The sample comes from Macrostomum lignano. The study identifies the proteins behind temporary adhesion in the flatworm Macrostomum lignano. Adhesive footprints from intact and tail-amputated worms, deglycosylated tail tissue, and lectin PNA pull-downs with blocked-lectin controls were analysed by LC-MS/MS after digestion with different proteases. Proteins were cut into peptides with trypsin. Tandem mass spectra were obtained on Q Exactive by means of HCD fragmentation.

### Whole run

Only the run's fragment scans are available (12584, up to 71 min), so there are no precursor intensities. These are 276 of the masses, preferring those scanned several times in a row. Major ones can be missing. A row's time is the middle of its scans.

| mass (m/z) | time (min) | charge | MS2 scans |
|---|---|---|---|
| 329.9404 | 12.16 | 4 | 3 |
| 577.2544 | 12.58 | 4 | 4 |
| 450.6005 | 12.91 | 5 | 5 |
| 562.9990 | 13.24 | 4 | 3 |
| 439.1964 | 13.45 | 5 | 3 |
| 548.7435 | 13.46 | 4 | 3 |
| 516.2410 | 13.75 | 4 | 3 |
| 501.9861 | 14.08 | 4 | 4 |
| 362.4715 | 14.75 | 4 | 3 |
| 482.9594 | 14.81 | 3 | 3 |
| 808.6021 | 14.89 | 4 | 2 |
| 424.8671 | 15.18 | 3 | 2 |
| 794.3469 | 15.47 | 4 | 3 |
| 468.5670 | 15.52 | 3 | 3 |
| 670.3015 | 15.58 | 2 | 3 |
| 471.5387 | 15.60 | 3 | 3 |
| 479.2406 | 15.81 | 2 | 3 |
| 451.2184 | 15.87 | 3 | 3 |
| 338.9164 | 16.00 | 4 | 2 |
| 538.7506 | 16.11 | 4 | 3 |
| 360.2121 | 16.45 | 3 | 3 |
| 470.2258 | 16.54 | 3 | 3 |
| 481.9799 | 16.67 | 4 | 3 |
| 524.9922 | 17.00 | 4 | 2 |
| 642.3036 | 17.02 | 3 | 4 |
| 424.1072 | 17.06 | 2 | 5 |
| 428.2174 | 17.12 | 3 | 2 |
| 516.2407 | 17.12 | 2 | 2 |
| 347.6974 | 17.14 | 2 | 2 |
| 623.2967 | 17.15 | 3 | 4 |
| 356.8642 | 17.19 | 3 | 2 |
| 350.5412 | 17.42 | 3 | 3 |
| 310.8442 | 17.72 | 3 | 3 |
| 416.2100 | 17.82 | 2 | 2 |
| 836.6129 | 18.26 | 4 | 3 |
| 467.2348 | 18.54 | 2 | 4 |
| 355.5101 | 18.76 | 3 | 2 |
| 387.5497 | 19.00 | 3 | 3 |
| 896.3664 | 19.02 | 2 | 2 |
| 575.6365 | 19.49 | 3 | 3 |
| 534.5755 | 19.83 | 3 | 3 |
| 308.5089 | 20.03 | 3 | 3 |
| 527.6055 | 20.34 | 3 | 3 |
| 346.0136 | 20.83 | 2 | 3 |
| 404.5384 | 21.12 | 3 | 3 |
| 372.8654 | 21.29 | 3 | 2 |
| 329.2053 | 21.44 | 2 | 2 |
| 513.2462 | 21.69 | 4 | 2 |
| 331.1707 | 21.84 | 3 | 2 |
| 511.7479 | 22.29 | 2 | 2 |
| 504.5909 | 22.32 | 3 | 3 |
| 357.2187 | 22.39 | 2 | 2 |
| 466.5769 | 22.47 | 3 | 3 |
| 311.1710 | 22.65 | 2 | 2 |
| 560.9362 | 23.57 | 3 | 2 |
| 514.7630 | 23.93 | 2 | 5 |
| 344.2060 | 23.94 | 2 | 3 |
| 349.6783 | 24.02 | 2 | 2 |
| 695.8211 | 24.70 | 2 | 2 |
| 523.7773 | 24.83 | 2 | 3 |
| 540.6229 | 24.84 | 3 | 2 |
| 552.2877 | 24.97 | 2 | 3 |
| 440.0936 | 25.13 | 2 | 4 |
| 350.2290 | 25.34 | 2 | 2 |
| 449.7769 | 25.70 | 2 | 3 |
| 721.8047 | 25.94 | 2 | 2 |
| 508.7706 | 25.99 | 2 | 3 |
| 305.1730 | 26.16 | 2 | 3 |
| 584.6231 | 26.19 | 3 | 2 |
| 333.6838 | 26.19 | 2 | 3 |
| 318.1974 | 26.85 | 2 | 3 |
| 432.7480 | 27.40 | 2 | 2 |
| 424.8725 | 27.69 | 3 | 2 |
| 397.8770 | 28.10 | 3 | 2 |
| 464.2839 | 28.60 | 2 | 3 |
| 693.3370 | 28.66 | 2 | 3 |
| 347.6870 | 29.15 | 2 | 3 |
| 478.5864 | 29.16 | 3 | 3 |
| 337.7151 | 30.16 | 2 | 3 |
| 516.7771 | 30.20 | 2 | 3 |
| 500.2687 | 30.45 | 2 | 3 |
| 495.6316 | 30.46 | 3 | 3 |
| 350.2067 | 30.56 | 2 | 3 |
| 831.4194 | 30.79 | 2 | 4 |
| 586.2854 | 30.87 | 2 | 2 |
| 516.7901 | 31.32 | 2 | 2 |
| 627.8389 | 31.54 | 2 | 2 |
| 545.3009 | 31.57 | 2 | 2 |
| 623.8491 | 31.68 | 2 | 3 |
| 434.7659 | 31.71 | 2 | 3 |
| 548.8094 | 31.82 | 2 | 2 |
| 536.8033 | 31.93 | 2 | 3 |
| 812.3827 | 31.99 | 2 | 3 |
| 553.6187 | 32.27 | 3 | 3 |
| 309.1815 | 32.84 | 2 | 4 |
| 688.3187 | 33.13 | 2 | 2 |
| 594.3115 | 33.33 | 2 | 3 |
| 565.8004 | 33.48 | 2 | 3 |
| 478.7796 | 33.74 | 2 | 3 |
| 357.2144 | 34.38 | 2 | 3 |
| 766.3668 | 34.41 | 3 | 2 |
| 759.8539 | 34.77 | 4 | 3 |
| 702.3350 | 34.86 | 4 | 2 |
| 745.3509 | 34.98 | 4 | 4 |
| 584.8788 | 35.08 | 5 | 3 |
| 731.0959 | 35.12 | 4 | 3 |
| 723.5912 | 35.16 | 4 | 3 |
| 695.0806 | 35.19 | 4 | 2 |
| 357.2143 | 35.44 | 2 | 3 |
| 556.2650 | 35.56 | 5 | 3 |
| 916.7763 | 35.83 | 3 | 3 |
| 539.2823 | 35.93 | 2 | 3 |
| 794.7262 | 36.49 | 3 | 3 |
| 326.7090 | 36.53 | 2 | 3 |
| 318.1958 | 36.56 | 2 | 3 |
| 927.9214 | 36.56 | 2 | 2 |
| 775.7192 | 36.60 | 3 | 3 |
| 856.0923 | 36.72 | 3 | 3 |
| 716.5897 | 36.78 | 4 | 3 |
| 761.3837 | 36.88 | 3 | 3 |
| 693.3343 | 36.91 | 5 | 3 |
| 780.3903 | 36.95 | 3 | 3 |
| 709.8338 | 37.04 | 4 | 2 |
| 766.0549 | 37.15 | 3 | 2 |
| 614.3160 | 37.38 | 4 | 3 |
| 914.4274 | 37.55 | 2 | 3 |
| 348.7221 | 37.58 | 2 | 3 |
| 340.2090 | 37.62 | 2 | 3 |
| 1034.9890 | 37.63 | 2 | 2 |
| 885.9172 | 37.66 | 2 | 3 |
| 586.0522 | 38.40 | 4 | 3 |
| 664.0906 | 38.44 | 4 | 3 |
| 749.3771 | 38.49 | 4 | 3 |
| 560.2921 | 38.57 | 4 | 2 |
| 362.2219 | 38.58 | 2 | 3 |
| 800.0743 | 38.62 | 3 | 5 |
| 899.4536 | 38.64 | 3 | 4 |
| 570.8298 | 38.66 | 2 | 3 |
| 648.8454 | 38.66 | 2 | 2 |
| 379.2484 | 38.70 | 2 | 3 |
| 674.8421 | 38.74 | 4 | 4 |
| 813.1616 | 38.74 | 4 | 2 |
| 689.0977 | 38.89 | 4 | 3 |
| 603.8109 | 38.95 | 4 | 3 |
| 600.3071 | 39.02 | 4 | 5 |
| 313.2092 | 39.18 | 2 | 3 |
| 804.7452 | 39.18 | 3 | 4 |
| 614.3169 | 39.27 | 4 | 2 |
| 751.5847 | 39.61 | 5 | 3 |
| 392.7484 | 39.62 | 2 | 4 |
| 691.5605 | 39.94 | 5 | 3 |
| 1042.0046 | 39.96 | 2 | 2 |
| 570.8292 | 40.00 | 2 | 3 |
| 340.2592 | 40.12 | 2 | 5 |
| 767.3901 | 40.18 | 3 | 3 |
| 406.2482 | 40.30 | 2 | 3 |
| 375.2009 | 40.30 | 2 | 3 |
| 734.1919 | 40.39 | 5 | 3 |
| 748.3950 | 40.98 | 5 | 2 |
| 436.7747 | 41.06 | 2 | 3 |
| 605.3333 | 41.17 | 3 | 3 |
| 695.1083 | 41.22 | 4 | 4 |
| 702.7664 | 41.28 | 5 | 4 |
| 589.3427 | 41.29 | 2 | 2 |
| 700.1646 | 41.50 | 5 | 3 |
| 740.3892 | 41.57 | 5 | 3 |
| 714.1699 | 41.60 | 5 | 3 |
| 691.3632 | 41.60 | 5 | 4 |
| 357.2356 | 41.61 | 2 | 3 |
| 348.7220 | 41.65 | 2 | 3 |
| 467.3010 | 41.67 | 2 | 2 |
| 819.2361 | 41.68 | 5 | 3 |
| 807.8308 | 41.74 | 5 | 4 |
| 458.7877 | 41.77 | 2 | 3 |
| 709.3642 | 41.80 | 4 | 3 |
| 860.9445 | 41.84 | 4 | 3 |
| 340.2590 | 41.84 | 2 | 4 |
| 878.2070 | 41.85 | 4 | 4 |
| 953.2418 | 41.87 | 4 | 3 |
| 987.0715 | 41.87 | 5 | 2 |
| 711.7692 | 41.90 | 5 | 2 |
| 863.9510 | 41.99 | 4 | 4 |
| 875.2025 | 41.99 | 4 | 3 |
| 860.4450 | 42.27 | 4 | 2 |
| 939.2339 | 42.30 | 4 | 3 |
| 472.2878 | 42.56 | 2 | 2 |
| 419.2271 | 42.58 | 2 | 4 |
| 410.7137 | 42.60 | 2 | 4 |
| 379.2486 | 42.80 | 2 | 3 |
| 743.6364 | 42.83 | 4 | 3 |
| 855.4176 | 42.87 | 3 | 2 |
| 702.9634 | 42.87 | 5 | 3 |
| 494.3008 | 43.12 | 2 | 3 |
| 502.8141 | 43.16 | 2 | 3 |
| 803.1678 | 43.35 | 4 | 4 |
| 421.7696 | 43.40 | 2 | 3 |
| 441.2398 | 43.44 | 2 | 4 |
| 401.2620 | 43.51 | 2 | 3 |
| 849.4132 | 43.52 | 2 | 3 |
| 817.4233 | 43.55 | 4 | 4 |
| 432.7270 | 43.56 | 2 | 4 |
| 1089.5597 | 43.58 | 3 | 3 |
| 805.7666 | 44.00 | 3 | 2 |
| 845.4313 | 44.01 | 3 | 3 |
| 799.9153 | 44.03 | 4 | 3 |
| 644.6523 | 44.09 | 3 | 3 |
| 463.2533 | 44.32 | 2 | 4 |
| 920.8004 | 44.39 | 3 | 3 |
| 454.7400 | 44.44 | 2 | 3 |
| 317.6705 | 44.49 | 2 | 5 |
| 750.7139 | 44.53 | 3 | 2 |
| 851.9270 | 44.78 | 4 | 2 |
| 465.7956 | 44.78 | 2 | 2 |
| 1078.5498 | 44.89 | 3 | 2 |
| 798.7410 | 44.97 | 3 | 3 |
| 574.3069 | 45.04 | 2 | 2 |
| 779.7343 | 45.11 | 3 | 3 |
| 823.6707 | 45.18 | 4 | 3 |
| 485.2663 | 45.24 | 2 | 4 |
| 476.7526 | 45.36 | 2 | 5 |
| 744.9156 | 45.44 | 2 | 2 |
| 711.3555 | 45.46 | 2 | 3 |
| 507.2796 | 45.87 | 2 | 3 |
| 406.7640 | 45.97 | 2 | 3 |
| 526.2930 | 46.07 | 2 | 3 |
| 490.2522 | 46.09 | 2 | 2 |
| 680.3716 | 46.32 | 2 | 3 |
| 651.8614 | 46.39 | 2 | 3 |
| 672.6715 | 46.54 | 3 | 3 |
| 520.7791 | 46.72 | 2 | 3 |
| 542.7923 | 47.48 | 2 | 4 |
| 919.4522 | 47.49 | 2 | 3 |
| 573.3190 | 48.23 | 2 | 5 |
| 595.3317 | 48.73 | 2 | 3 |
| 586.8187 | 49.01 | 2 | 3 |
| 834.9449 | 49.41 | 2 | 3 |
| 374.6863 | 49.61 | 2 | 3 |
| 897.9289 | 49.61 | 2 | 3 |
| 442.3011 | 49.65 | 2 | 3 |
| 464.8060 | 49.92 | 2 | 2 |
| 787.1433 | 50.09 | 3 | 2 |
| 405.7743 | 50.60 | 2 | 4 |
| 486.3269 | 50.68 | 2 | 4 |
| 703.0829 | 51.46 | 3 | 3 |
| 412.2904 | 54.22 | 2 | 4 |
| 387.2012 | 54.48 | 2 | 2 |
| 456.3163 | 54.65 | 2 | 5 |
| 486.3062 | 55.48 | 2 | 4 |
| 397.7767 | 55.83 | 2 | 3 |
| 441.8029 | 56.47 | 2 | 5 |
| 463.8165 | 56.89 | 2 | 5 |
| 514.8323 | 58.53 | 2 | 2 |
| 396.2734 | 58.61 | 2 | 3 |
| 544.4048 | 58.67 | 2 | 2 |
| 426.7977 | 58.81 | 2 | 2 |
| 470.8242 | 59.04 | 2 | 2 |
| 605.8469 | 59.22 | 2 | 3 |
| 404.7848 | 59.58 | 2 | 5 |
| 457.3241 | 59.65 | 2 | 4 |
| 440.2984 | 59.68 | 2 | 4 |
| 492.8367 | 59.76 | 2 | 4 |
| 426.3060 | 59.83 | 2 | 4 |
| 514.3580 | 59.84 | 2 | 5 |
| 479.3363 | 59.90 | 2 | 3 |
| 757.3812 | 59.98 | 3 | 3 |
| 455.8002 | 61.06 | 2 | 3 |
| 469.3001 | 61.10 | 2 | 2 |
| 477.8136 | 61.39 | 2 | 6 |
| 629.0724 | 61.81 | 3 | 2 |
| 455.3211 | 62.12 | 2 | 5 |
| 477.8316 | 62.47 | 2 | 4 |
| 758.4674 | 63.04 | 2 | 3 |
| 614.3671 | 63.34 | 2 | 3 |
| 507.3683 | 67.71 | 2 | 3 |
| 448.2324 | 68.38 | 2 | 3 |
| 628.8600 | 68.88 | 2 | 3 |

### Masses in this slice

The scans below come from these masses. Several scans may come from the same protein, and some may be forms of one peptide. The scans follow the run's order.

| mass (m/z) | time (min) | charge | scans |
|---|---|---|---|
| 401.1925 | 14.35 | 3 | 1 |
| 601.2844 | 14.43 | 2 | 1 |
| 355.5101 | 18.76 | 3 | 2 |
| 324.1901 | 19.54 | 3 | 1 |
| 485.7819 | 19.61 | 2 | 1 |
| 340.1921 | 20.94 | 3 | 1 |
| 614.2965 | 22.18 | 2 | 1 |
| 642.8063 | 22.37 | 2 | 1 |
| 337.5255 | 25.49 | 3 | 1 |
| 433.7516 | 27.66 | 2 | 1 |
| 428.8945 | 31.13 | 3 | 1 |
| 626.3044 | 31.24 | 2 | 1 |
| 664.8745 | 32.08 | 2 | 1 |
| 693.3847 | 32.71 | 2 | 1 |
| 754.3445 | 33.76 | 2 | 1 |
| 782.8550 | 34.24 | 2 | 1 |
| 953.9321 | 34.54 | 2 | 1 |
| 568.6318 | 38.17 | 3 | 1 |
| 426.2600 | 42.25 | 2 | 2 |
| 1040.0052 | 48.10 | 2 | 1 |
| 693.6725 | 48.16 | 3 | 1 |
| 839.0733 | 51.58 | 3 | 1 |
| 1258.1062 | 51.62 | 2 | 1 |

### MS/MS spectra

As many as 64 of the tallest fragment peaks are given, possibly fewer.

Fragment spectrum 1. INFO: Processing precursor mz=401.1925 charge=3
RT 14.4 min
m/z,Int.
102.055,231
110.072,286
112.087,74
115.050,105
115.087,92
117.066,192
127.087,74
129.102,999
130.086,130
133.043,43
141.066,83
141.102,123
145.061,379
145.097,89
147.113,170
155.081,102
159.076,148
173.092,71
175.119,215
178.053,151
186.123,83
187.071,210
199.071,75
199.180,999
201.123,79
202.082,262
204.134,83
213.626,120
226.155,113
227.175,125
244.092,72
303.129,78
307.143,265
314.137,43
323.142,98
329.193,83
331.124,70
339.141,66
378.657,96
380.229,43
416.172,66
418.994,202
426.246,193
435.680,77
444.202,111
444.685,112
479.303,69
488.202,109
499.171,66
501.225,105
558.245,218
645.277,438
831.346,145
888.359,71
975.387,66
Best hit: LISGGESGGHC(+57.02)K
P(correct): 99%
Matched peaks: y1-18 129.102, a2 199.180, y6 645.277, internal-SG 145.061, imm(H) 110.072, y2 307.143, internal-SGG 202.082, imm(E) 102.055, y5 558.245, internal-GE 187.071, internal-SG-28 117.066, y1 147.113, internal-GE-28 159.076, y8 831.346, y1-17 130.086, b2 227.175, y9^2 444.685, y3 444.202, y10^2 488.202, internal-GG 115.050, y4 501.225, y6^2 323.142, y7-18^2 378.657, internal-IS 201.123, y9-18^2 435.680, internal-GGE 244.092, y9 888.359, internal-SGGE 331.124, y8^2 416.172, y10 975.387, internal-SGGH 339.141, imm(C(cam)) 133.043, y6-18^2 314.137

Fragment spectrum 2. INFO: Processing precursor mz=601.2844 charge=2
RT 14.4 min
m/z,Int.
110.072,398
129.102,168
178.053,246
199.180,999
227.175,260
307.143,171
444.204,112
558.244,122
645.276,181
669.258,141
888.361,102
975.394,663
The same neutral mass as scan 1, at another charge and at about the same time. The peaks in common include scan 1's b2, y2, y3, y5, y6, y9 and y10.
Best hit: LISGGESGGHC(+57.02)K
P(correct): 99%
Matched peaks: a2 199.180, y10 975.394, imm(H) 110.072, b2 227.175, y6 645.276, y2 307.143, y1-18 129.102, y5 558.244, y3 444.204, y9 888.361

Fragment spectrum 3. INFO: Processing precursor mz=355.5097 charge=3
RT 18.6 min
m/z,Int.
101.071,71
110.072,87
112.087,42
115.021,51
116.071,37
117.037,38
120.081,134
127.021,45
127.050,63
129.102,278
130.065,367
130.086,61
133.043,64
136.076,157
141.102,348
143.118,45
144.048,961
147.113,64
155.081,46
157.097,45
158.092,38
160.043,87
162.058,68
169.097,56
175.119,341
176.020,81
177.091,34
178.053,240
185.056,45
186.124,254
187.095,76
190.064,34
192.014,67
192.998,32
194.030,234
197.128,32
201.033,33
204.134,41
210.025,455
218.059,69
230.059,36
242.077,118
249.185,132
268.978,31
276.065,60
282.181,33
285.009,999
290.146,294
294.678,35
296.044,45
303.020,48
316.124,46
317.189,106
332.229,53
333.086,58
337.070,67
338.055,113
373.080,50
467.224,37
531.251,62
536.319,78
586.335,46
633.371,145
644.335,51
Best hit: VGC(+57.02)DPGFK(+57.02)K
P(correct): 40%
Matched peaks: a2 129.102, y5 633.371, imm(F) 120.081, y5^2 317.189, y4 536.319, imm(C(cam)) 133.043, y1 147.113, y1-17 130.086, y2 332.229, b2 157.097

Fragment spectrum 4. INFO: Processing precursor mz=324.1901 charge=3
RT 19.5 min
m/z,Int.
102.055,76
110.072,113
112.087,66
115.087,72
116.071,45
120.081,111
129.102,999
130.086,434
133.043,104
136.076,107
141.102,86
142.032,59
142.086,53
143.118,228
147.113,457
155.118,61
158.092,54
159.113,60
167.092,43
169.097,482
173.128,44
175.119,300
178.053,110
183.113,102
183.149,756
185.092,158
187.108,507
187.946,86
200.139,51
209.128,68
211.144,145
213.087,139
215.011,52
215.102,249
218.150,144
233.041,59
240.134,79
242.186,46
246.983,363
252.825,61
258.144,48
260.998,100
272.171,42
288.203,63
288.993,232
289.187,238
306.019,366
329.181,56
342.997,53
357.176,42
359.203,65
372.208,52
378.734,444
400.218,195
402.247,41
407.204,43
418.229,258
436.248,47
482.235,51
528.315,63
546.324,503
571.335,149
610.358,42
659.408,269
Best hit: VDPIKEAAK
P(correct): 99%
Matched peaks: y1-18 129.102, a2 187.108, y5 546.324, y1 147.113, y7^2 378.734, y1-17 130.086, y6 659.408, y4 418.229, b2 215.102, y3 289.187, y4-18 400.218, y2 218.150, imm(E) 102.055, y5-18 528.315, y7^3 252.825, internal-KEA 329.181, y2-18 200.139, y8^2 436.248, internal-PIKEAA 610.358

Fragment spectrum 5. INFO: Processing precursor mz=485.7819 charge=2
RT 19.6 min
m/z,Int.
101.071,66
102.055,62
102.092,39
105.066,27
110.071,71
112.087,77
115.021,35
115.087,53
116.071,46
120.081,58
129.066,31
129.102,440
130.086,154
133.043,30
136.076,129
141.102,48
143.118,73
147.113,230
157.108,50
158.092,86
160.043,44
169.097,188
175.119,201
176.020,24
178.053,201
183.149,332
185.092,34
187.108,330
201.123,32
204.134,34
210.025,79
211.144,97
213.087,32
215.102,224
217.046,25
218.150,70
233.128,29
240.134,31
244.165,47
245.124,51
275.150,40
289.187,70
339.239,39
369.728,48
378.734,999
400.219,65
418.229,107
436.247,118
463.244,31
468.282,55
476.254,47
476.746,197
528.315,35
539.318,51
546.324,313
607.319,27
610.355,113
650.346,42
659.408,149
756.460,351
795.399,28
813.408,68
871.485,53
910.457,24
The same neutral mass as scan 4, at another charge and at about the same time. Recurring here: that scan's y1, y2, y3, y4, y5, y6, y7^2 and y8^2.
Best hit: VDPIKEAAK
P(correct): 99%
Matched peaks: y7^2 378.734, y1-18 129.102, y7 756.460, internal-PI-28 183.149, a2 187.108, y5 546.324, y1 147.113, b2 215.102, y1-17 130.086, y6 659.408, y8^2 436.247, internal-PIKEAA 610.355, y4 418.229, internal-PI 211.144, y2 218.150, y3 289.187, y4-18 400.219, imm(E) 102.055, internal-PIKE 468.282, y8 871.485, internal-PIKEA 539.318, y7-18^2 369.728, internal-PIK 339.239, y5-18 528.315, internal-DP-28 185.092, y2-17 201.123, internal-DP 213.087

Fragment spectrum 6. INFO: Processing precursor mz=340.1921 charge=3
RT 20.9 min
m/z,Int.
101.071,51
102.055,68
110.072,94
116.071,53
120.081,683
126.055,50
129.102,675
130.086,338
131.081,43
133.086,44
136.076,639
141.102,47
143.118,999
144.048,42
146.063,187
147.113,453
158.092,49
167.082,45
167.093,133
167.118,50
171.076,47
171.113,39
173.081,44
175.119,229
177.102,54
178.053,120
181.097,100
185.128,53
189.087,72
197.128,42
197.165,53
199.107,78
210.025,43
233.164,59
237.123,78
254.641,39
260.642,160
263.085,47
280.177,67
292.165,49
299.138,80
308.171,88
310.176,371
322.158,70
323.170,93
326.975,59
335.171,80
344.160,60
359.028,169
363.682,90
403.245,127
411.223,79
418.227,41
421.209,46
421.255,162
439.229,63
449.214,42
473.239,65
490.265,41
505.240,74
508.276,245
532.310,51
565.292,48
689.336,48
Best hit: KITTTYYK as its M+1 isotope
P(correct): 30%
Matched peaks: y1-18 129.102, imm(Y) 136.076, y1 147.113, y2 310.176, y1-17 130.086, y3^2 237.123, y3 473.239, y2-18 292.165

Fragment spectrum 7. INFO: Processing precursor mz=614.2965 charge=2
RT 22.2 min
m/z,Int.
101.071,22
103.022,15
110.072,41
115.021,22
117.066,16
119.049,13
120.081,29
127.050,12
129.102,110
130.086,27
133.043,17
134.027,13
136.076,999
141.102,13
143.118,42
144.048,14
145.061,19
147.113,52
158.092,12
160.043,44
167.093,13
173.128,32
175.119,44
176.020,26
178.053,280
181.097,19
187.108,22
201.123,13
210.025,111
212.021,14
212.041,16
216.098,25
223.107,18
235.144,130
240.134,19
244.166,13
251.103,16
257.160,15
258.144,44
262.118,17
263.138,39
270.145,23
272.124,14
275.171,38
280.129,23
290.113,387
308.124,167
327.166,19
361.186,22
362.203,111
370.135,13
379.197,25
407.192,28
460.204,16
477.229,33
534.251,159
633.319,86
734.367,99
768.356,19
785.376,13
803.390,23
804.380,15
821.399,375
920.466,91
Best hit: GSYVSTVGDSQK
P(correct): 99%
Matched peaks: imm(Y) 136.076, b3-18 290.113, y8 821.399, b3 308.124, y5 534.251, internal-YV-28 235.144, y3 362.203, y1-18 129.102, y7 734.367, y9 920.466, y6 633.319, y1 147.113, y2-17 258.144, internal-YV 263.138, y2 275.171, y4 477.229, internal-TV-28 173.128, b4 407.192, y1-17 130.086, a4 379.197, internal-SQ 216.098, a3 280.129, y8-18 803.390, internal-VS 187.108, imm(Q) 101.071, b2 145.061, internal-SY-28 223.107, y4-17 460.204, a2 117.066, internal-SY 251.103, y2-18 257.160, y8-17 804.380, internal-VGD 272.124, internal-TV 201.123, b2-18 127.050

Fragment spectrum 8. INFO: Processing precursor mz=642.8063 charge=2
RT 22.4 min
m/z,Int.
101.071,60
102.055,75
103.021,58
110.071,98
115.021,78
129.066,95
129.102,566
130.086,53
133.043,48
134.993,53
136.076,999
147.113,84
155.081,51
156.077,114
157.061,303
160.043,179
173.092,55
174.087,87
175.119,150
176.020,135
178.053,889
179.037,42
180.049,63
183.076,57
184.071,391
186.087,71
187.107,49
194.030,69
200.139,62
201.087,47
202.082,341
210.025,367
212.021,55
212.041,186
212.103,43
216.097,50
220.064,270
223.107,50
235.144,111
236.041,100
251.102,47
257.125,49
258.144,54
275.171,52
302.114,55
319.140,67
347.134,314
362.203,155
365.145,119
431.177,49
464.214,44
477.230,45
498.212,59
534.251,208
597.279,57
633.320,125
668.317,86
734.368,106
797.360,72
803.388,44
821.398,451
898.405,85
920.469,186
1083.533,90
Against scan 7, the neutral mass is about 57.02 Da heavier. Shared peaks include that scan's y2, y3, y4, y5, y6, y7, y8 and y9. Moved by the same mass: scan 7's b2 to 202.082, b3 to 365.145, b4 to 464.214.
Best hit: (+57.02)-GSYVSTVGDSQK
P(correct): 70%
Matched peaks: imm(Y) 136.076, y1-18 129.102, y8 821.398, b2-18 184.071, b2 202.082, b3-18 347.134, y5 534.251, y9 920.469, y3 362.203, y6 633.320, b3 365.145, y7 734.368, y10 1083.533, a2 174.087, y1 147.113, imm(Q) 101.071, y2-17 258.144, y1-17 130.086, y2 275.171, internal-SQ 216.097, internal-SY-28 223.107, internal-VS 187.107, internal-SY 251.102, y4 477.230, b4 464.214, y8-18 803.388

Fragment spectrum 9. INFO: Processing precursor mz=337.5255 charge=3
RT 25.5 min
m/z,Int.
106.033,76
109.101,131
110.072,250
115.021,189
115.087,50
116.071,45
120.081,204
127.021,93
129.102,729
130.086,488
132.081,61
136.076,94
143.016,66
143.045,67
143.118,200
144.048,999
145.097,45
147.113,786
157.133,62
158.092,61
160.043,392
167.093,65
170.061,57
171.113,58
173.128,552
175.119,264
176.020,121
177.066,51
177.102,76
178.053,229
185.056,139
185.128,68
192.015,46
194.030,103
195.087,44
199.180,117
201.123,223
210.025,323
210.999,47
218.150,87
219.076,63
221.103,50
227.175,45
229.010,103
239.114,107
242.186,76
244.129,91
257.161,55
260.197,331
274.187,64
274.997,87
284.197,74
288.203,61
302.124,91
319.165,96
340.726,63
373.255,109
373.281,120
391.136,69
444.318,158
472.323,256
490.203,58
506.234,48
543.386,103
Best hit: DNTHVALLK
P(correct): 99%
Matched peaks: y1 147.113, y1-18 129.102, y1-17 130.086, y2 260.197, imm(H) 110.072, y4 444.318, y3 373.281, y5 543.386, y2-18 242.186, internal-VAL 284.197, y6^2 340.726

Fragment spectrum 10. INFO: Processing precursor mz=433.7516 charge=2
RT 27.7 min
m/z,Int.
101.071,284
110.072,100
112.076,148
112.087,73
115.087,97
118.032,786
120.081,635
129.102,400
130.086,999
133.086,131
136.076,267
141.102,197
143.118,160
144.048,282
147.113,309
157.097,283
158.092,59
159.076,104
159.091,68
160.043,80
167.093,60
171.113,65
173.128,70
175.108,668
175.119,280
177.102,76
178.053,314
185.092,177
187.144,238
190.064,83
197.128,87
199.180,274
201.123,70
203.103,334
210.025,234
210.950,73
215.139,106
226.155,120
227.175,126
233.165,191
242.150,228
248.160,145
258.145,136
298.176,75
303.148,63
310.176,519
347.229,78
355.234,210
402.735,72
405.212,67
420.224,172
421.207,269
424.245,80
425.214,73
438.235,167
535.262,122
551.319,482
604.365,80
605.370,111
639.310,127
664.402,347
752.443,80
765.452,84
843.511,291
Best hit: TTILQYK
P(correct): 99%
Matched peaks: y1-17 130.086, a2 175.108, y2 310.176, y4 551.319, y1-18 129.102, y5 664.402, b2 203.103, y1 147.113, imm(Q) 101.071, y3-17 421.207, imm(Y) 136.076, internal-ILQ 355.234, b2-18 185.092, y3-18 420.224, y3 438.235, y6 765.452, b3-18 298.176, internal-LQY 405.212

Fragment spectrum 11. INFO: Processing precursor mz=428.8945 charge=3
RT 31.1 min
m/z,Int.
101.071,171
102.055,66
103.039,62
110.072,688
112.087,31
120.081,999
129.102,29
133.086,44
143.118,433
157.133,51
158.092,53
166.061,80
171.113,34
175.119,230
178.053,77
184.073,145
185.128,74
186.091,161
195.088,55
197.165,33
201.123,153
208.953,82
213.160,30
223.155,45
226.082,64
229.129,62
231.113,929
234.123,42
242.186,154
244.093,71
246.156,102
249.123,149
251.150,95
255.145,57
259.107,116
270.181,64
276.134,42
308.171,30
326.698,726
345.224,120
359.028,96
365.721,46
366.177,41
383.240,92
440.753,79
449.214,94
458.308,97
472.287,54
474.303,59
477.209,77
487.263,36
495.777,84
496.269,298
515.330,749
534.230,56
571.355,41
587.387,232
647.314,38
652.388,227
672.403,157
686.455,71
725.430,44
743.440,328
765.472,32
Best hit: EFQDIHGLVAR
P(correct): 99%
Matched peaks: imm(F) 120.081, y5 515.330, y6^2 326.698, imm(H) 110.072, internal-GL-28 143.118, y9-17^2 496.269, y1 175.119, y6 652.388, imm(Q) 101.071, a2 249.123, y3 345.224, b2-18 259.107, y2 246.156, y4 458.308, internal-IH 251.150, y7^2 383.240, y9-18^2 495.777, y8^2 440.753, internal-QD 244.093, a1 102.055, internal-GLV 270.181, y2-17 229.129, internal-HG 195.088, y1-17 158.092, internal-IH-28 223.155, internal-FQ 276.134, internal-DIH 366.177, internal-GL 171.113, y7 765.472, imm(R-17) 112.087, internal-IHG 308.171, internal-LV 213.160

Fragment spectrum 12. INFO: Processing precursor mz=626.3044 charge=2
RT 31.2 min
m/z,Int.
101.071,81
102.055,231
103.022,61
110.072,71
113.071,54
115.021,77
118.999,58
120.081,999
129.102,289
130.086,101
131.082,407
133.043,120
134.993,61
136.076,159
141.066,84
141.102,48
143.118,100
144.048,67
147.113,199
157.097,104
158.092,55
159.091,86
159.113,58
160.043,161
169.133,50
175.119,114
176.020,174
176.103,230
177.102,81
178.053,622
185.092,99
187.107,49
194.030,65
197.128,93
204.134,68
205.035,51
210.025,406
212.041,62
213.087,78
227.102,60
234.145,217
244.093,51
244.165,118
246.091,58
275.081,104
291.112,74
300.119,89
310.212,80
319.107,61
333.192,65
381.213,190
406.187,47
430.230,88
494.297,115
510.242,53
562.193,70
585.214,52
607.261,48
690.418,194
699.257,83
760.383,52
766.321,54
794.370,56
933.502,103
Best hit: (+57.02)-TC(+57.02)NEPVLFSK
P(correct): 85%
Matched peaks: imm(F) 120.081, a1 131.082, y1-18 129.102, imm(E) 102.055, y2 234.145, y1 147.113, y6 690.418, y3 381.213, imm(C(cam)) 133.043, y4 494.297, y8 933.502, y1-17 130.086, internal-PVL 310.212, a2 291.112, b4 562.193, b2 319.107

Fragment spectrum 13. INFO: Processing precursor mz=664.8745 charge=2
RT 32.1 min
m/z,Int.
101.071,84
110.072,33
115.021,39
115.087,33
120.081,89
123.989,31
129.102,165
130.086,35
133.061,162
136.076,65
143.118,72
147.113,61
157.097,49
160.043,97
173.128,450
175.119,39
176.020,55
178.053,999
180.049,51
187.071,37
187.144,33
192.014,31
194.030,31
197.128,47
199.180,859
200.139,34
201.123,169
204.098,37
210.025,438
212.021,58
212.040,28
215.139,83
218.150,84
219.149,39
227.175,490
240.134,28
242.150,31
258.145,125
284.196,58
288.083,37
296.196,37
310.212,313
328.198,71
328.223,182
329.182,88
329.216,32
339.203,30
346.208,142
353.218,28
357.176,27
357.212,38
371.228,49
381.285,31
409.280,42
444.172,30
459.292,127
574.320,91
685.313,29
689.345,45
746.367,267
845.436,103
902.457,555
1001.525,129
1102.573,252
Best hit: IITVGVGDDIQAK
P(correct): 99%
Matched peaks: a2 199.180, y9 902.457, b2 227.175, b3-18 310.212, y7 746.367, y11 1102.573, b3 328.223, y2-17 201.123, y1-18 129.102, y3 346.208, y10 1001.525, y4 459.292, internal-TVG 258.145, y8 845.436, y5 574.320, y3-17 329.182, imm(Q) 101.071, y2 218.150, internal-IT 215.139, y3-18 328.198, y1 147.113, internal-VG 157.097, internal-ITVG 371.228, internal-IT-18 197.128, y6 689.345, b4-18 409.280, internal-TVGV 357.212, internal-GDD 288.083, y1-17 130.086, y2-18 200.139, internal-IT-28 187.144, internal-IQ 242.150, internal-TVG-18 240.134, internal-DIQ 357.176

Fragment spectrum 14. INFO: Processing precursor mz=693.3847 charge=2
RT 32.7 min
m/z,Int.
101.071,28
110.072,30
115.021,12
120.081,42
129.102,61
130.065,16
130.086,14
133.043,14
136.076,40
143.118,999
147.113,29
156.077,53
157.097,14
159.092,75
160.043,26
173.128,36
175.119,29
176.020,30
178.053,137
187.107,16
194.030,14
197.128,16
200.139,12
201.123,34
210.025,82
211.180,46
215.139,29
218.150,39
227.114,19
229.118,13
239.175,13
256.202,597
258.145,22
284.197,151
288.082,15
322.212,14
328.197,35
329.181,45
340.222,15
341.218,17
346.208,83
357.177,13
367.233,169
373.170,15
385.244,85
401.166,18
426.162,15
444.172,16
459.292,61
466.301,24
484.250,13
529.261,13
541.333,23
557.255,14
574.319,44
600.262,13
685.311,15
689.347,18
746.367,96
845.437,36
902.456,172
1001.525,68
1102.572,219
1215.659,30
Relative to scan 13, this peptide measures about 57.02 Da heavier. Shared peaks include that scan's y4, y5, y6, y7, y8, y9, y10 and y11. Shifted by that mass: that scan's b2 to 284.197, b3 to 385.244.
Best hit: (+57.02)-IITVGVGDDIQAK
P(correct): 85%
Matched peaks: a1 143.118, a2 256.202, y11 1102.572, y9 902.456, b3-18 367.233, b2 284.197, y7 746.367, b3 385.244, y3 346.208, y10 1001.525, y4 459.292, y1-18 129.102, y3-17 329.181, y5 574.319, y2 218.150, y8 845.437, y3-18 328.197, y2-17 201.123, y12 1215.659, internal-IT 215.139, y1 147.113, imm(Q) 101.071, b4-18 466.301, b5 541.333, internal-TVG 258.145, internal-GDDI 401.166, y6 689.347, internal-IT-18 197.128, internal-GDD 288.082, y1-17 130.086, internal-VG 157.097, internal-DI 229.118, internal-DIQ 357.177, y2-18 200.139

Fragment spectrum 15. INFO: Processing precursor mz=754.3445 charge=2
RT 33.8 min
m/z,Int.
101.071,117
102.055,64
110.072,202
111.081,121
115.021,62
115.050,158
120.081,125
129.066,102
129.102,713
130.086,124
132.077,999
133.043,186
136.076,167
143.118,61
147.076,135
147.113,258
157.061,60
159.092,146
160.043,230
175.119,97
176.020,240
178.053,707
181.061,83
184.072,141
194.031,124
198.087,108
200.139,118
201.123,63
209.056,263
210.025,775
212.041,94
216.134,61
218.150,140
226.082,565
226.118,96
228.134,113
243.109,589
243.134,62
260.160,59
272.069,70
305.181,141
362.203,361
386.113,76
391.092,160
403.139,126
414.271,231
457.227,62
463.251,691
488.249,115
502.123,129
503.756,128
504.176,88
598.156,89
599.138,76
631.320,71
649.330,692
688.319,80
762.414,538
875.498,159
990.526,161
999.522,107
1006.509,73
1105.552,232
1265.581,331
Best hit: NQC(+57.02)DDILWTGSAK
P(correct): 99%
Matched peaks: y1-18 129.102, y6 649.330, y5 463.251, b2 243.109, b2-17 226.082, y7 762.414, y4 362.203, y11 1265.581, y1 147.113, y10 1105.552, imm(C(cam)) 133.043, y9 990.526, internal-C(+57.02)DD 391.092, y8 875.498, imm(W) 159.092, y3 305.181, y2 218.150, b3 403.139, y1-17 130.086, y2-18 200.139, imm(Q) 101.071, internal-C(+57.02)DDI 504.176, y12-18^2 688.319, b3-17 386.113, y6-18 631.320, y2-17 201.123, internal-DDIL 457.227

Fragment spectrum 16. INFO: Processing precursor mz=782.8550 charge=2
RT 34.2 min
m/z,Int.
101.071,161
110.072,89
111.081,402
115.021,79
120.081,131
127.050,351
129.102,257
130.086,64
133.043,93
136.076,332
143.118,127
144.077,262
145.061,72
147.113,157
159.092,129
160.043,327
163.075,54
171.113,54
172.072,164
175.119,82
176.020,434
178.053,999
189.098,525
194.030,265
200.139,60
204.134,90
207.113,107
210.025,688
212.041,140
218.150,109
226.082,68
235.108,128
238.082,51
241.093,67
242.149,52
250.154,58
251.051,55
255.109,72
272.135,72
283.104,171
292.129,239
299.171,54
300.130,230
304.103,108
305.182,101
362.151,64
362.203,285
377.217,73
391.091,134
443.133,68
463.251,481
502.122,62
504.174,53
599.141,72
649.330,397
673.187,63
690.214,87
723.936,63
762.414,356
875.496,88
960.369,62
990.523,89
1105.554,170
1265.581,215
Compared with scan 15, the neutral mass is about 57.02 Da heavier. Shared peaks include scan 15's y4, y5, y6, y7, y8, y9, y10 and y11. Shifted by that mass: that scan's b2 to 300.130.
Best hit: (+57.02)-NQC(+57.02)DDILWTGSAK
P(correct): 80%
Matched peaks: y5 463.251, y6 649.330, y7 762.414, y4 362.203, a1 144.077, y1-18 129.102, b2 300.130, y11 1265.581, b2-17 283.104, y10 1105.554, b1 172.072, imm(Q) 101.071, y1 147.113, internal-C(+57.02)DD 391.091, imm(W) 159.092, y2 218.150, y3 305.182, imm(C(cam)) 133.043, y9 990.523, y8 875.496, b5 690.214, a2 272.135, b3-17 443.133, y1-17 130.086, b5-17 673.187, y2-18 200.139, internal-C(+57.02)DDI 504.174

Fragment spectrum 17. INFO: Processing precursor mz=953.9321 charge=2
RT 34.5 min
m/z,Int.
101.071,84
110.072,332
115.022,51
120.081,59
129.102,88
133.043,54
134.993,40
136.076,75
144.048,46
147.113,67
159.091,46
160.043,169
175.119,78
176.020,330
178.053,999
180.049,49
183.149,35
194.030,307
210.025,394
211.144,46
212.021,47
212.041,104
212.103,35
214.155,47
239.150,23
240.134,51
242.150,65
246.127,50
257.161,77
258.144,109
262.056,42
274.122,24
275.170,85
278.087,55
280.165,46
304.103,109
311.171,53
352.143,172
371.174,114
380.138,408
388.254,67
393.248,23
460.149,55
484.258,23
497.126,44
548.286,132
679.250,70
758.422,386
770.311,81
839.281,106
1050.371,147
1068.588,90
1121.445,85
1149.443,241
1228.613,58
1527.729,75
Best hit: C(+39.99)VHPSDC(+57.02)PNVPIC(+57.02)IQK
P(correct): 70%
Matched peaks: b3 380.138, y6 758.422, imm(H) 110.072, b10 1149.443, a3 352.143, b9 1050.371, y4 548.286, internal-PIC(+57.02) 371.174, y2-17 258.144, b7 839.281, y9 1068.588, y1-18 129.102, y2 275.170, a10 1121.445, imm(Q) 101.071, y2-18 257.161, y13 1527.729, b6 679.250, y3 388.254, y1 147.113, y10 1228.613, internal-PSDC(+57.02) 460.149, imm(C(cam)) 133.043, internal-PNV 311.171, internal-PIC(+57.02)I 484.258

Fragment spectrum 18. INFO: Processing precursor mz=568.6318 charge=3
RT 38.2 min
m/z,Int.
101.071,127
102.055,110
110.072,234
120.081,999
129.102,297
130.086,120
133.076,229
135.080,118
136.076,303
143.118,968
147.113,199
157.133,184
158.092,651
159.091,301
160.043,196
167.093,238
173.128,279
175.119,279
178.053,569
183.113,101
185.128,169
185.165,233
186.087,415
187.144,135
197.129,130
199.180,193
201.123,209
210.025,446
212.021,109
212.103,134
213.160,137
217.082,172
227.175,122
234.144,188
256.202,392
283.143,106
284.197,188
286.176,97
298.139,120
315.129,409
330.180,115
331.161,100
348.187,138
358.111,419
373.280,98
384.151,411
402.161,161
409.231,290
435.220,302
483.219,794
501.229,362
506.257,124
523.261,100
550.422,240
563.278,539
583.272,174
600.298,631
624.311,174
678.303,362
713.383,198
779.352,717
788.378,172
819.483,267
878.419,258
Best hit: (+57.02)-GAESVVILVTDGASNSK
P(correct): 75%
Matched peaks: b5-18 483.219, y8 779.352, a2 158.092, b6 600.298, y6 563.278, b2 186.087, b4-18 384.151, b3 315.129, y7 678.303, b5 501.229, y4 435.220, y1-18 129.102, internal-VT-28 173.128, y9 878.419, internal-VI-28 185.165, internal-VT 201.123, y1 147.113, b7 713.383, internal-IL-28 199.180, y2 234.144, internal-ES 217.082, b4 402.161, y3 348.187, internal-VI 213.160, y5 506.257, internal-IL 227.175, y1-17 130.086, y3-18 330.180, imm(E) 102.055, internal-VT-18 183.113, y3-17 331.161, internal-SVV 286.176

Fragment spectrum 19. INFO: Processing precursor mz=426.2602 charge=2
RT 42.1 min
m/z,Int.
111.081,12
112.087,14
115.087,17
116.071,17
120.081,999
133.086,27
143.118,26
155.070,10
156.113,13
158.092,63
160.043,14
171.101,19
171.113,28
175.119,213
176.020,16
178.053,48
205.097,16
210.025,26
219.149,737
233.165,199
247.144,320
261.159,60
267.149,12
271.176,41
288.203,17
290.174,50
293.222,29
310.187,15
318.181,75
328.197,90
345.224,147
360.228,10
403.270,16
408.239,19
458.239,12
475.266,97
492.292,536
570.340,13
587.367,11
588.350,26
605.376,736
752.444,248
Best hit: VFIFGLR
P(correct): 99%
Matched peaks: imm(F) 120.081, a2 219.149, y5 605.376, y4 492.292, b2 247.144, y6 752.444, y1 175.119, internal-FI-28 233.165, y3 345.224, y4-17 475.266, y3-17 328.197, internal-IFG 318.181, y1-17 158.092, internal-FI 261.159, y2-17 271.176, internal-GL 171.113, internal-GL-28 143.118, y5-17 588.350, y2 288.203, internal-FG 205.097, imm(R-17) 112.087, b3 360.228

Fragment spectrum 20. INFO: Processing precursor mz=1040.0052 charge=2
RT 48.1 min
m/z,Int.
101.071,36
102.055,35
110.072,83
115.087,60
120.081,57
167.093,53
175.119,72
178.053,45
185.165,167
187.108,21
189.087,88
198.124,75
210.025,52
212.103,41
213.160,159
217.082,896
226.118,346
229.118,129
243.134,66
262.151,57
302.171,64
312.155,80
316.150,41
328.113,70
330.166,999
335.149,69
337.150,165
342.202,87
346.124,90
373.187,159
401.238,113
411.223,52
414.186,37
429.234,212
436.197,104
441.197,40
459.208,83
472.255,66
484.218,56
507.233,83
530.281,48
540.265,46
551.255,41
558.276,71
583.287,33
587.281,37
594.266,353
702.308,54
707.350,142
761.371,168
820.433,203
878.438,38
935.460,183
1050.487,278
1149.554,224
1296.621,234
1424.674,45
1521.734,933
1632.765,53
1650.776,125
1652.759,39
Best hit: SELVEPQFVDDIISATC(+57.02)R
P(correct): 99%
Matched peaks: b3 330.166, y13 1521.734, b2 217.082, y5 594.266, internal-PQ 226.118, y9 1050.487, y11 1296.621, y10 1149.554, b4 429.234, y7 820.433, y8 935.460, y13^2 761.371, internal-LV-28 185.165, internal-LV 213.160, internal-PQF 373.187, y6 707.350, internal-VE 229.118, y14 1650.776, a4 401.238, y3 436.197, a2 189.087, internal-ELV 342.202, y4 507.233, b3-18 312.155, internal-PQ-28 198.124, y1 175.119, b5 558.276, y2 335.149, internal-PQFV 472.255, internal-EL 243.134, a3 302.171, imm(F) 120.081, internal-PQFVDD 702.308, y14-18 1632.765, b4-18 411.223, a5 530.281, b5-18 540.265, y12 1424.674, internal-PQFVD 587.281, imm(Q) 101.071, imm(E) 102.055

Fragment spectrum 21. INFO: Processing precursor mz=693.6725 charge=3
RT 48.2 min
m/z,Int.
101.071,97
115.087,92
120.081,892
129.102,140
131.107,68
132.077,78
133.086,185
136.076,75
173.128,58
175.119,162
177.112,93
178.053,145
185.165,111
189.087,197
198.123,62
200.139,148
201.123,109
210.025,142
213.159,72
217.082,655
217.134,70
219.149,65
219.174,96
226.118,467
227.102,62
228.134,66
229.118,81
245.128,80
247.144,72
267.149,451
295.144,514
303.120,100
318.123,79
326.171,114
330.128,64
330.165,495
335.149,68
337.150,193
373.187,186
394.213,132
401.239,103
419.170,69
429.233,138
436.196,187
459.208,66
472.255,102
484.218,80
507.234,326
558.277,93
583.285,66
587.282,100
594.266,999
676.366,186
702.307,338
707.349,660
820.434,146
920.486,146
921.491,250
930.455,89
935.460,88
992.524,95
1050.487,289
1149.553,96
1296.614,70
The same neutral mass as scan 20, in a different charge state and at about the same time. The peaks in common include scan 20's y4, y5, y6, y7, y8, y9, y10 and y11.
Best hit: SELVEPQFVDDIISATC(+57.02)R
P(correct): 99%
Matched peaks: y5 594.266, imm(F) 120.081, y6 707.349, b2 217.082, b3 330.165, internal-PQ 226.118, internal-PQFVDD 702.307, y4 507.234, y9 1050.487, a2 189.087, y3 436.196, internal-PQF 373.187, y1 175.119, y7 820.434, b4 429.233, internal-VEP 326.171, internal-LV-28 185.165, internal-IS 201.123, a4 401.239, internal-PQFV 472.255, internal-PQFVD 587.282, imm(Q) 101.071, y10 1149.553, b5 558.277, b8 930.455, y8 935.460, internal-VE 229.118, y2-17 318.123, internal-LV 213.159, internal-FV 247.144, y11 1296.614, y3-17 419.170, y2 335.149, internal-FV-28 219.149, internal-VDD 330.128, internal-PQ-28 198.123, internal-EP 227.102, internal-IS-28 173.128

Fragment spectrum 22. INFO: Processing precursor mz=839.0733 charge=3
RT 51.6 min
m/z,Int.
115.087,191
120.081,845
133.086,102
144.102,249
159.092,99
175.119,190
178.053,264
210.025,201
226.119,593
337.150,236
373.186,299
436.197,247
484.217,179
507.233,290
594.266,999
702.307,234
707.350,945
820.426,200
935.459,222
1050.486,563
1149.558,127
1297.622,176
Compared with scan 20, the neutral mass is about 436.20 Da heavier. Recurring here: that scan's y3, y4, y5, y6, y7, y8, y9 and y10.
Best hit: TSTFSELVEPQFVDDIISATC(+57.02)R
P(correct): 90%
Matched peaks: y5 594.266, y6 707.350, imm(F) 120.081, internal-PQ 226.119, y9 1050.486, internal-PQF 373.186, y4 507.233, y3 436.197, internal-PQFVDD 702.307, y8 935.459, y7 820.426, y1 175.119, y10 1149.558

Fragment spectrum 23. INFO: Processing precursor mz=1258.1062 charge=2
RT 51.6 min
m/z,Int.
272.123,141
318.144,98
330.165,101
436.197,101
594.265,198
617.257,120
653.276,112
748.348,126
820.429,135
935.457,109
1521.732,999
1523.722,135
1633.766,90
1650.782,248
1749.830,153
Same neutral mass as scan 22, at another charge and at about the same time. Shared peaks include scan 22's y3, y5, y7 and y8.
Best hit: TSTFSELVEPQFVDDIISATC(+57.02)R
P(correct): 90%
Matched peaks: y13 1521.732, y14 1650.782, y5 594.265, y15 1749.830, b3-18 272.123, y7 820.429, b7-18 748.348, b6 653.276, y8 935.457, internal-SEL 330.165, y3 436.197, y14-17 1633.766

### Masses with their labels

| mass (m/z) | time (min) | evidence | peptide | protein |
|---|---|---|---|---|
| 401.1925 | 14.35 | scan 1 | LISGGESGGHC(+57.02)K | VWFA domain-containing protein (A0A267FF17) |
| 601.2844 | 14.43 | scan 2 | LISGGESGGHC(+57.02)K | VWFA domain-containing protein (A0A267FF17) |
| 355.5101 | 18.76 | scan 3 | VGC(+57.02)DPGFK(+57.02)K (only a guess) | VWFA domain-containing protein (A0A267FF17), if the peptide is right |
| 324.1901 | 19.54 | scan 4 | VDPIKEAAK | VWFA domain-containing protein (A0A267FF17) |
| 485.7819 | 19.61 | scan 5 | VDPIKEAAK | VWFA domain-containing protein (A0A267FF17) |
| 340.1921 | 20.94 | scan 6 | KITTTYYK as its M+1 isotope (only a guess) | VWFA domain-containing protein (A0A267FF17), if the peptide is right |
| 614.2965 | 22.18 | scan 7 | GSYVSTVGDSQK | VWFA domain-containing protein (A0A267FF17) |
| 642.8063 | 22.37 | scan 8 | (+57.02)-GSYVSTVGDSQK (uncertain) | VWFA domain-containing protein (A0A267FF17), if the peptide is right |
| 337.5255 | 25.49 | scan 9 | DNTHVALLK | VWFA domain-containing protein (A0A267FF17) |
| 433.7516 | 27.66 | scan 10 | TTILQYK | VWFA domain-containing protein (A0A267FF17) |
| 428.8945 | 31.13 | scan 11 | EFQDIHGLVAR | VWFA domain-containing protein (A0A267FF17) |
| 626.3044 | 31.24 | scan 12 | (+57.02)-TC(+57.02)NEPVLFSK | VWFA domain-containing protein (A0A267FF17) |
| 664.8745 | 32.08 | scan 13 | IITVGVGDDIQAK | VWFA domain-containing protein (A0A267FF17) |
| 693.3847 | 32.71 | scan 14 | (+57.02)-IITVGVGDDIQAK | VWFA domain-containing protein (A0A267FF17) |
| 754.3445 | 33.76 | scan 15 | NQC(+57.02)DDILWTGSAK | VWFA domain-containing protein (A0A267FF17) |
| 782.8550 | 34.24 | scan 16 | (+57.02)-NQC(+57.02)DDILWTGSAK (uncertain) | VWFA domain-containing protein (A0A267FF17), if the peptide is right |
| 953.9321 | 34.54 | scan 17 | C(+39.99)VHPSDC(+57.02)PNVPIC(+57.02)IQK (uncertain) | VWFA domain-containing protein (A0A267FF17), if the peptide is right |
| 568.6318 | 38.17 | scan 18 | (+57.02)-GAESVVILVTDGASNSK (uncertain) | VWFA domain-containing protein (A0A267FF17), if the peptide is right |
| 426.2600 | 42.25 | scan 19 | VFIFGLR | VWFA domain-containing protein (A0A267FF17) |
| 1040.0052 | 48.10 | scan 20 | SELVEPQFVDDIISATC(+57.02)R | VWFA domain-containing protein (A0A267FF17) |
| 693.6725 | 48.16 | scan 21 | SELVEPQFVDDIISATC(+57.02)R | VWFA domain-containing protein (A0A267FF17) |
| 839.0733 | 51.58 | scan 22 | TSTFSELVEPQFVDDIISATC(+57.02)R | VWFA domain-containing protein (A0A267FF17) |
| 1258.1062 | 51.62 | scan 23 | TSTFSELVEPQFVDDIISATC(+57.02)R | VWFA domain-containing protein (A0A267FF17) |

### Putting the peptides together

- Scans 1, 2, 4, 5, 7, 9, 10, 11, 12, 13, 14, 15, 19, 20, 21, 22 and 23: 12 peptides of VWFA domain-containing protein (BOX15_Mlig011403g2, A0A267FF17). These scans cover residues 483-492, 694-711, 827-845, 929-941, 986-994, 1074-1082, 1090-1102, 1119-1140 and 1191-1202 of its 1513 residues. Scans 3, 6, 8, 16, 17 and 18 may belong here too.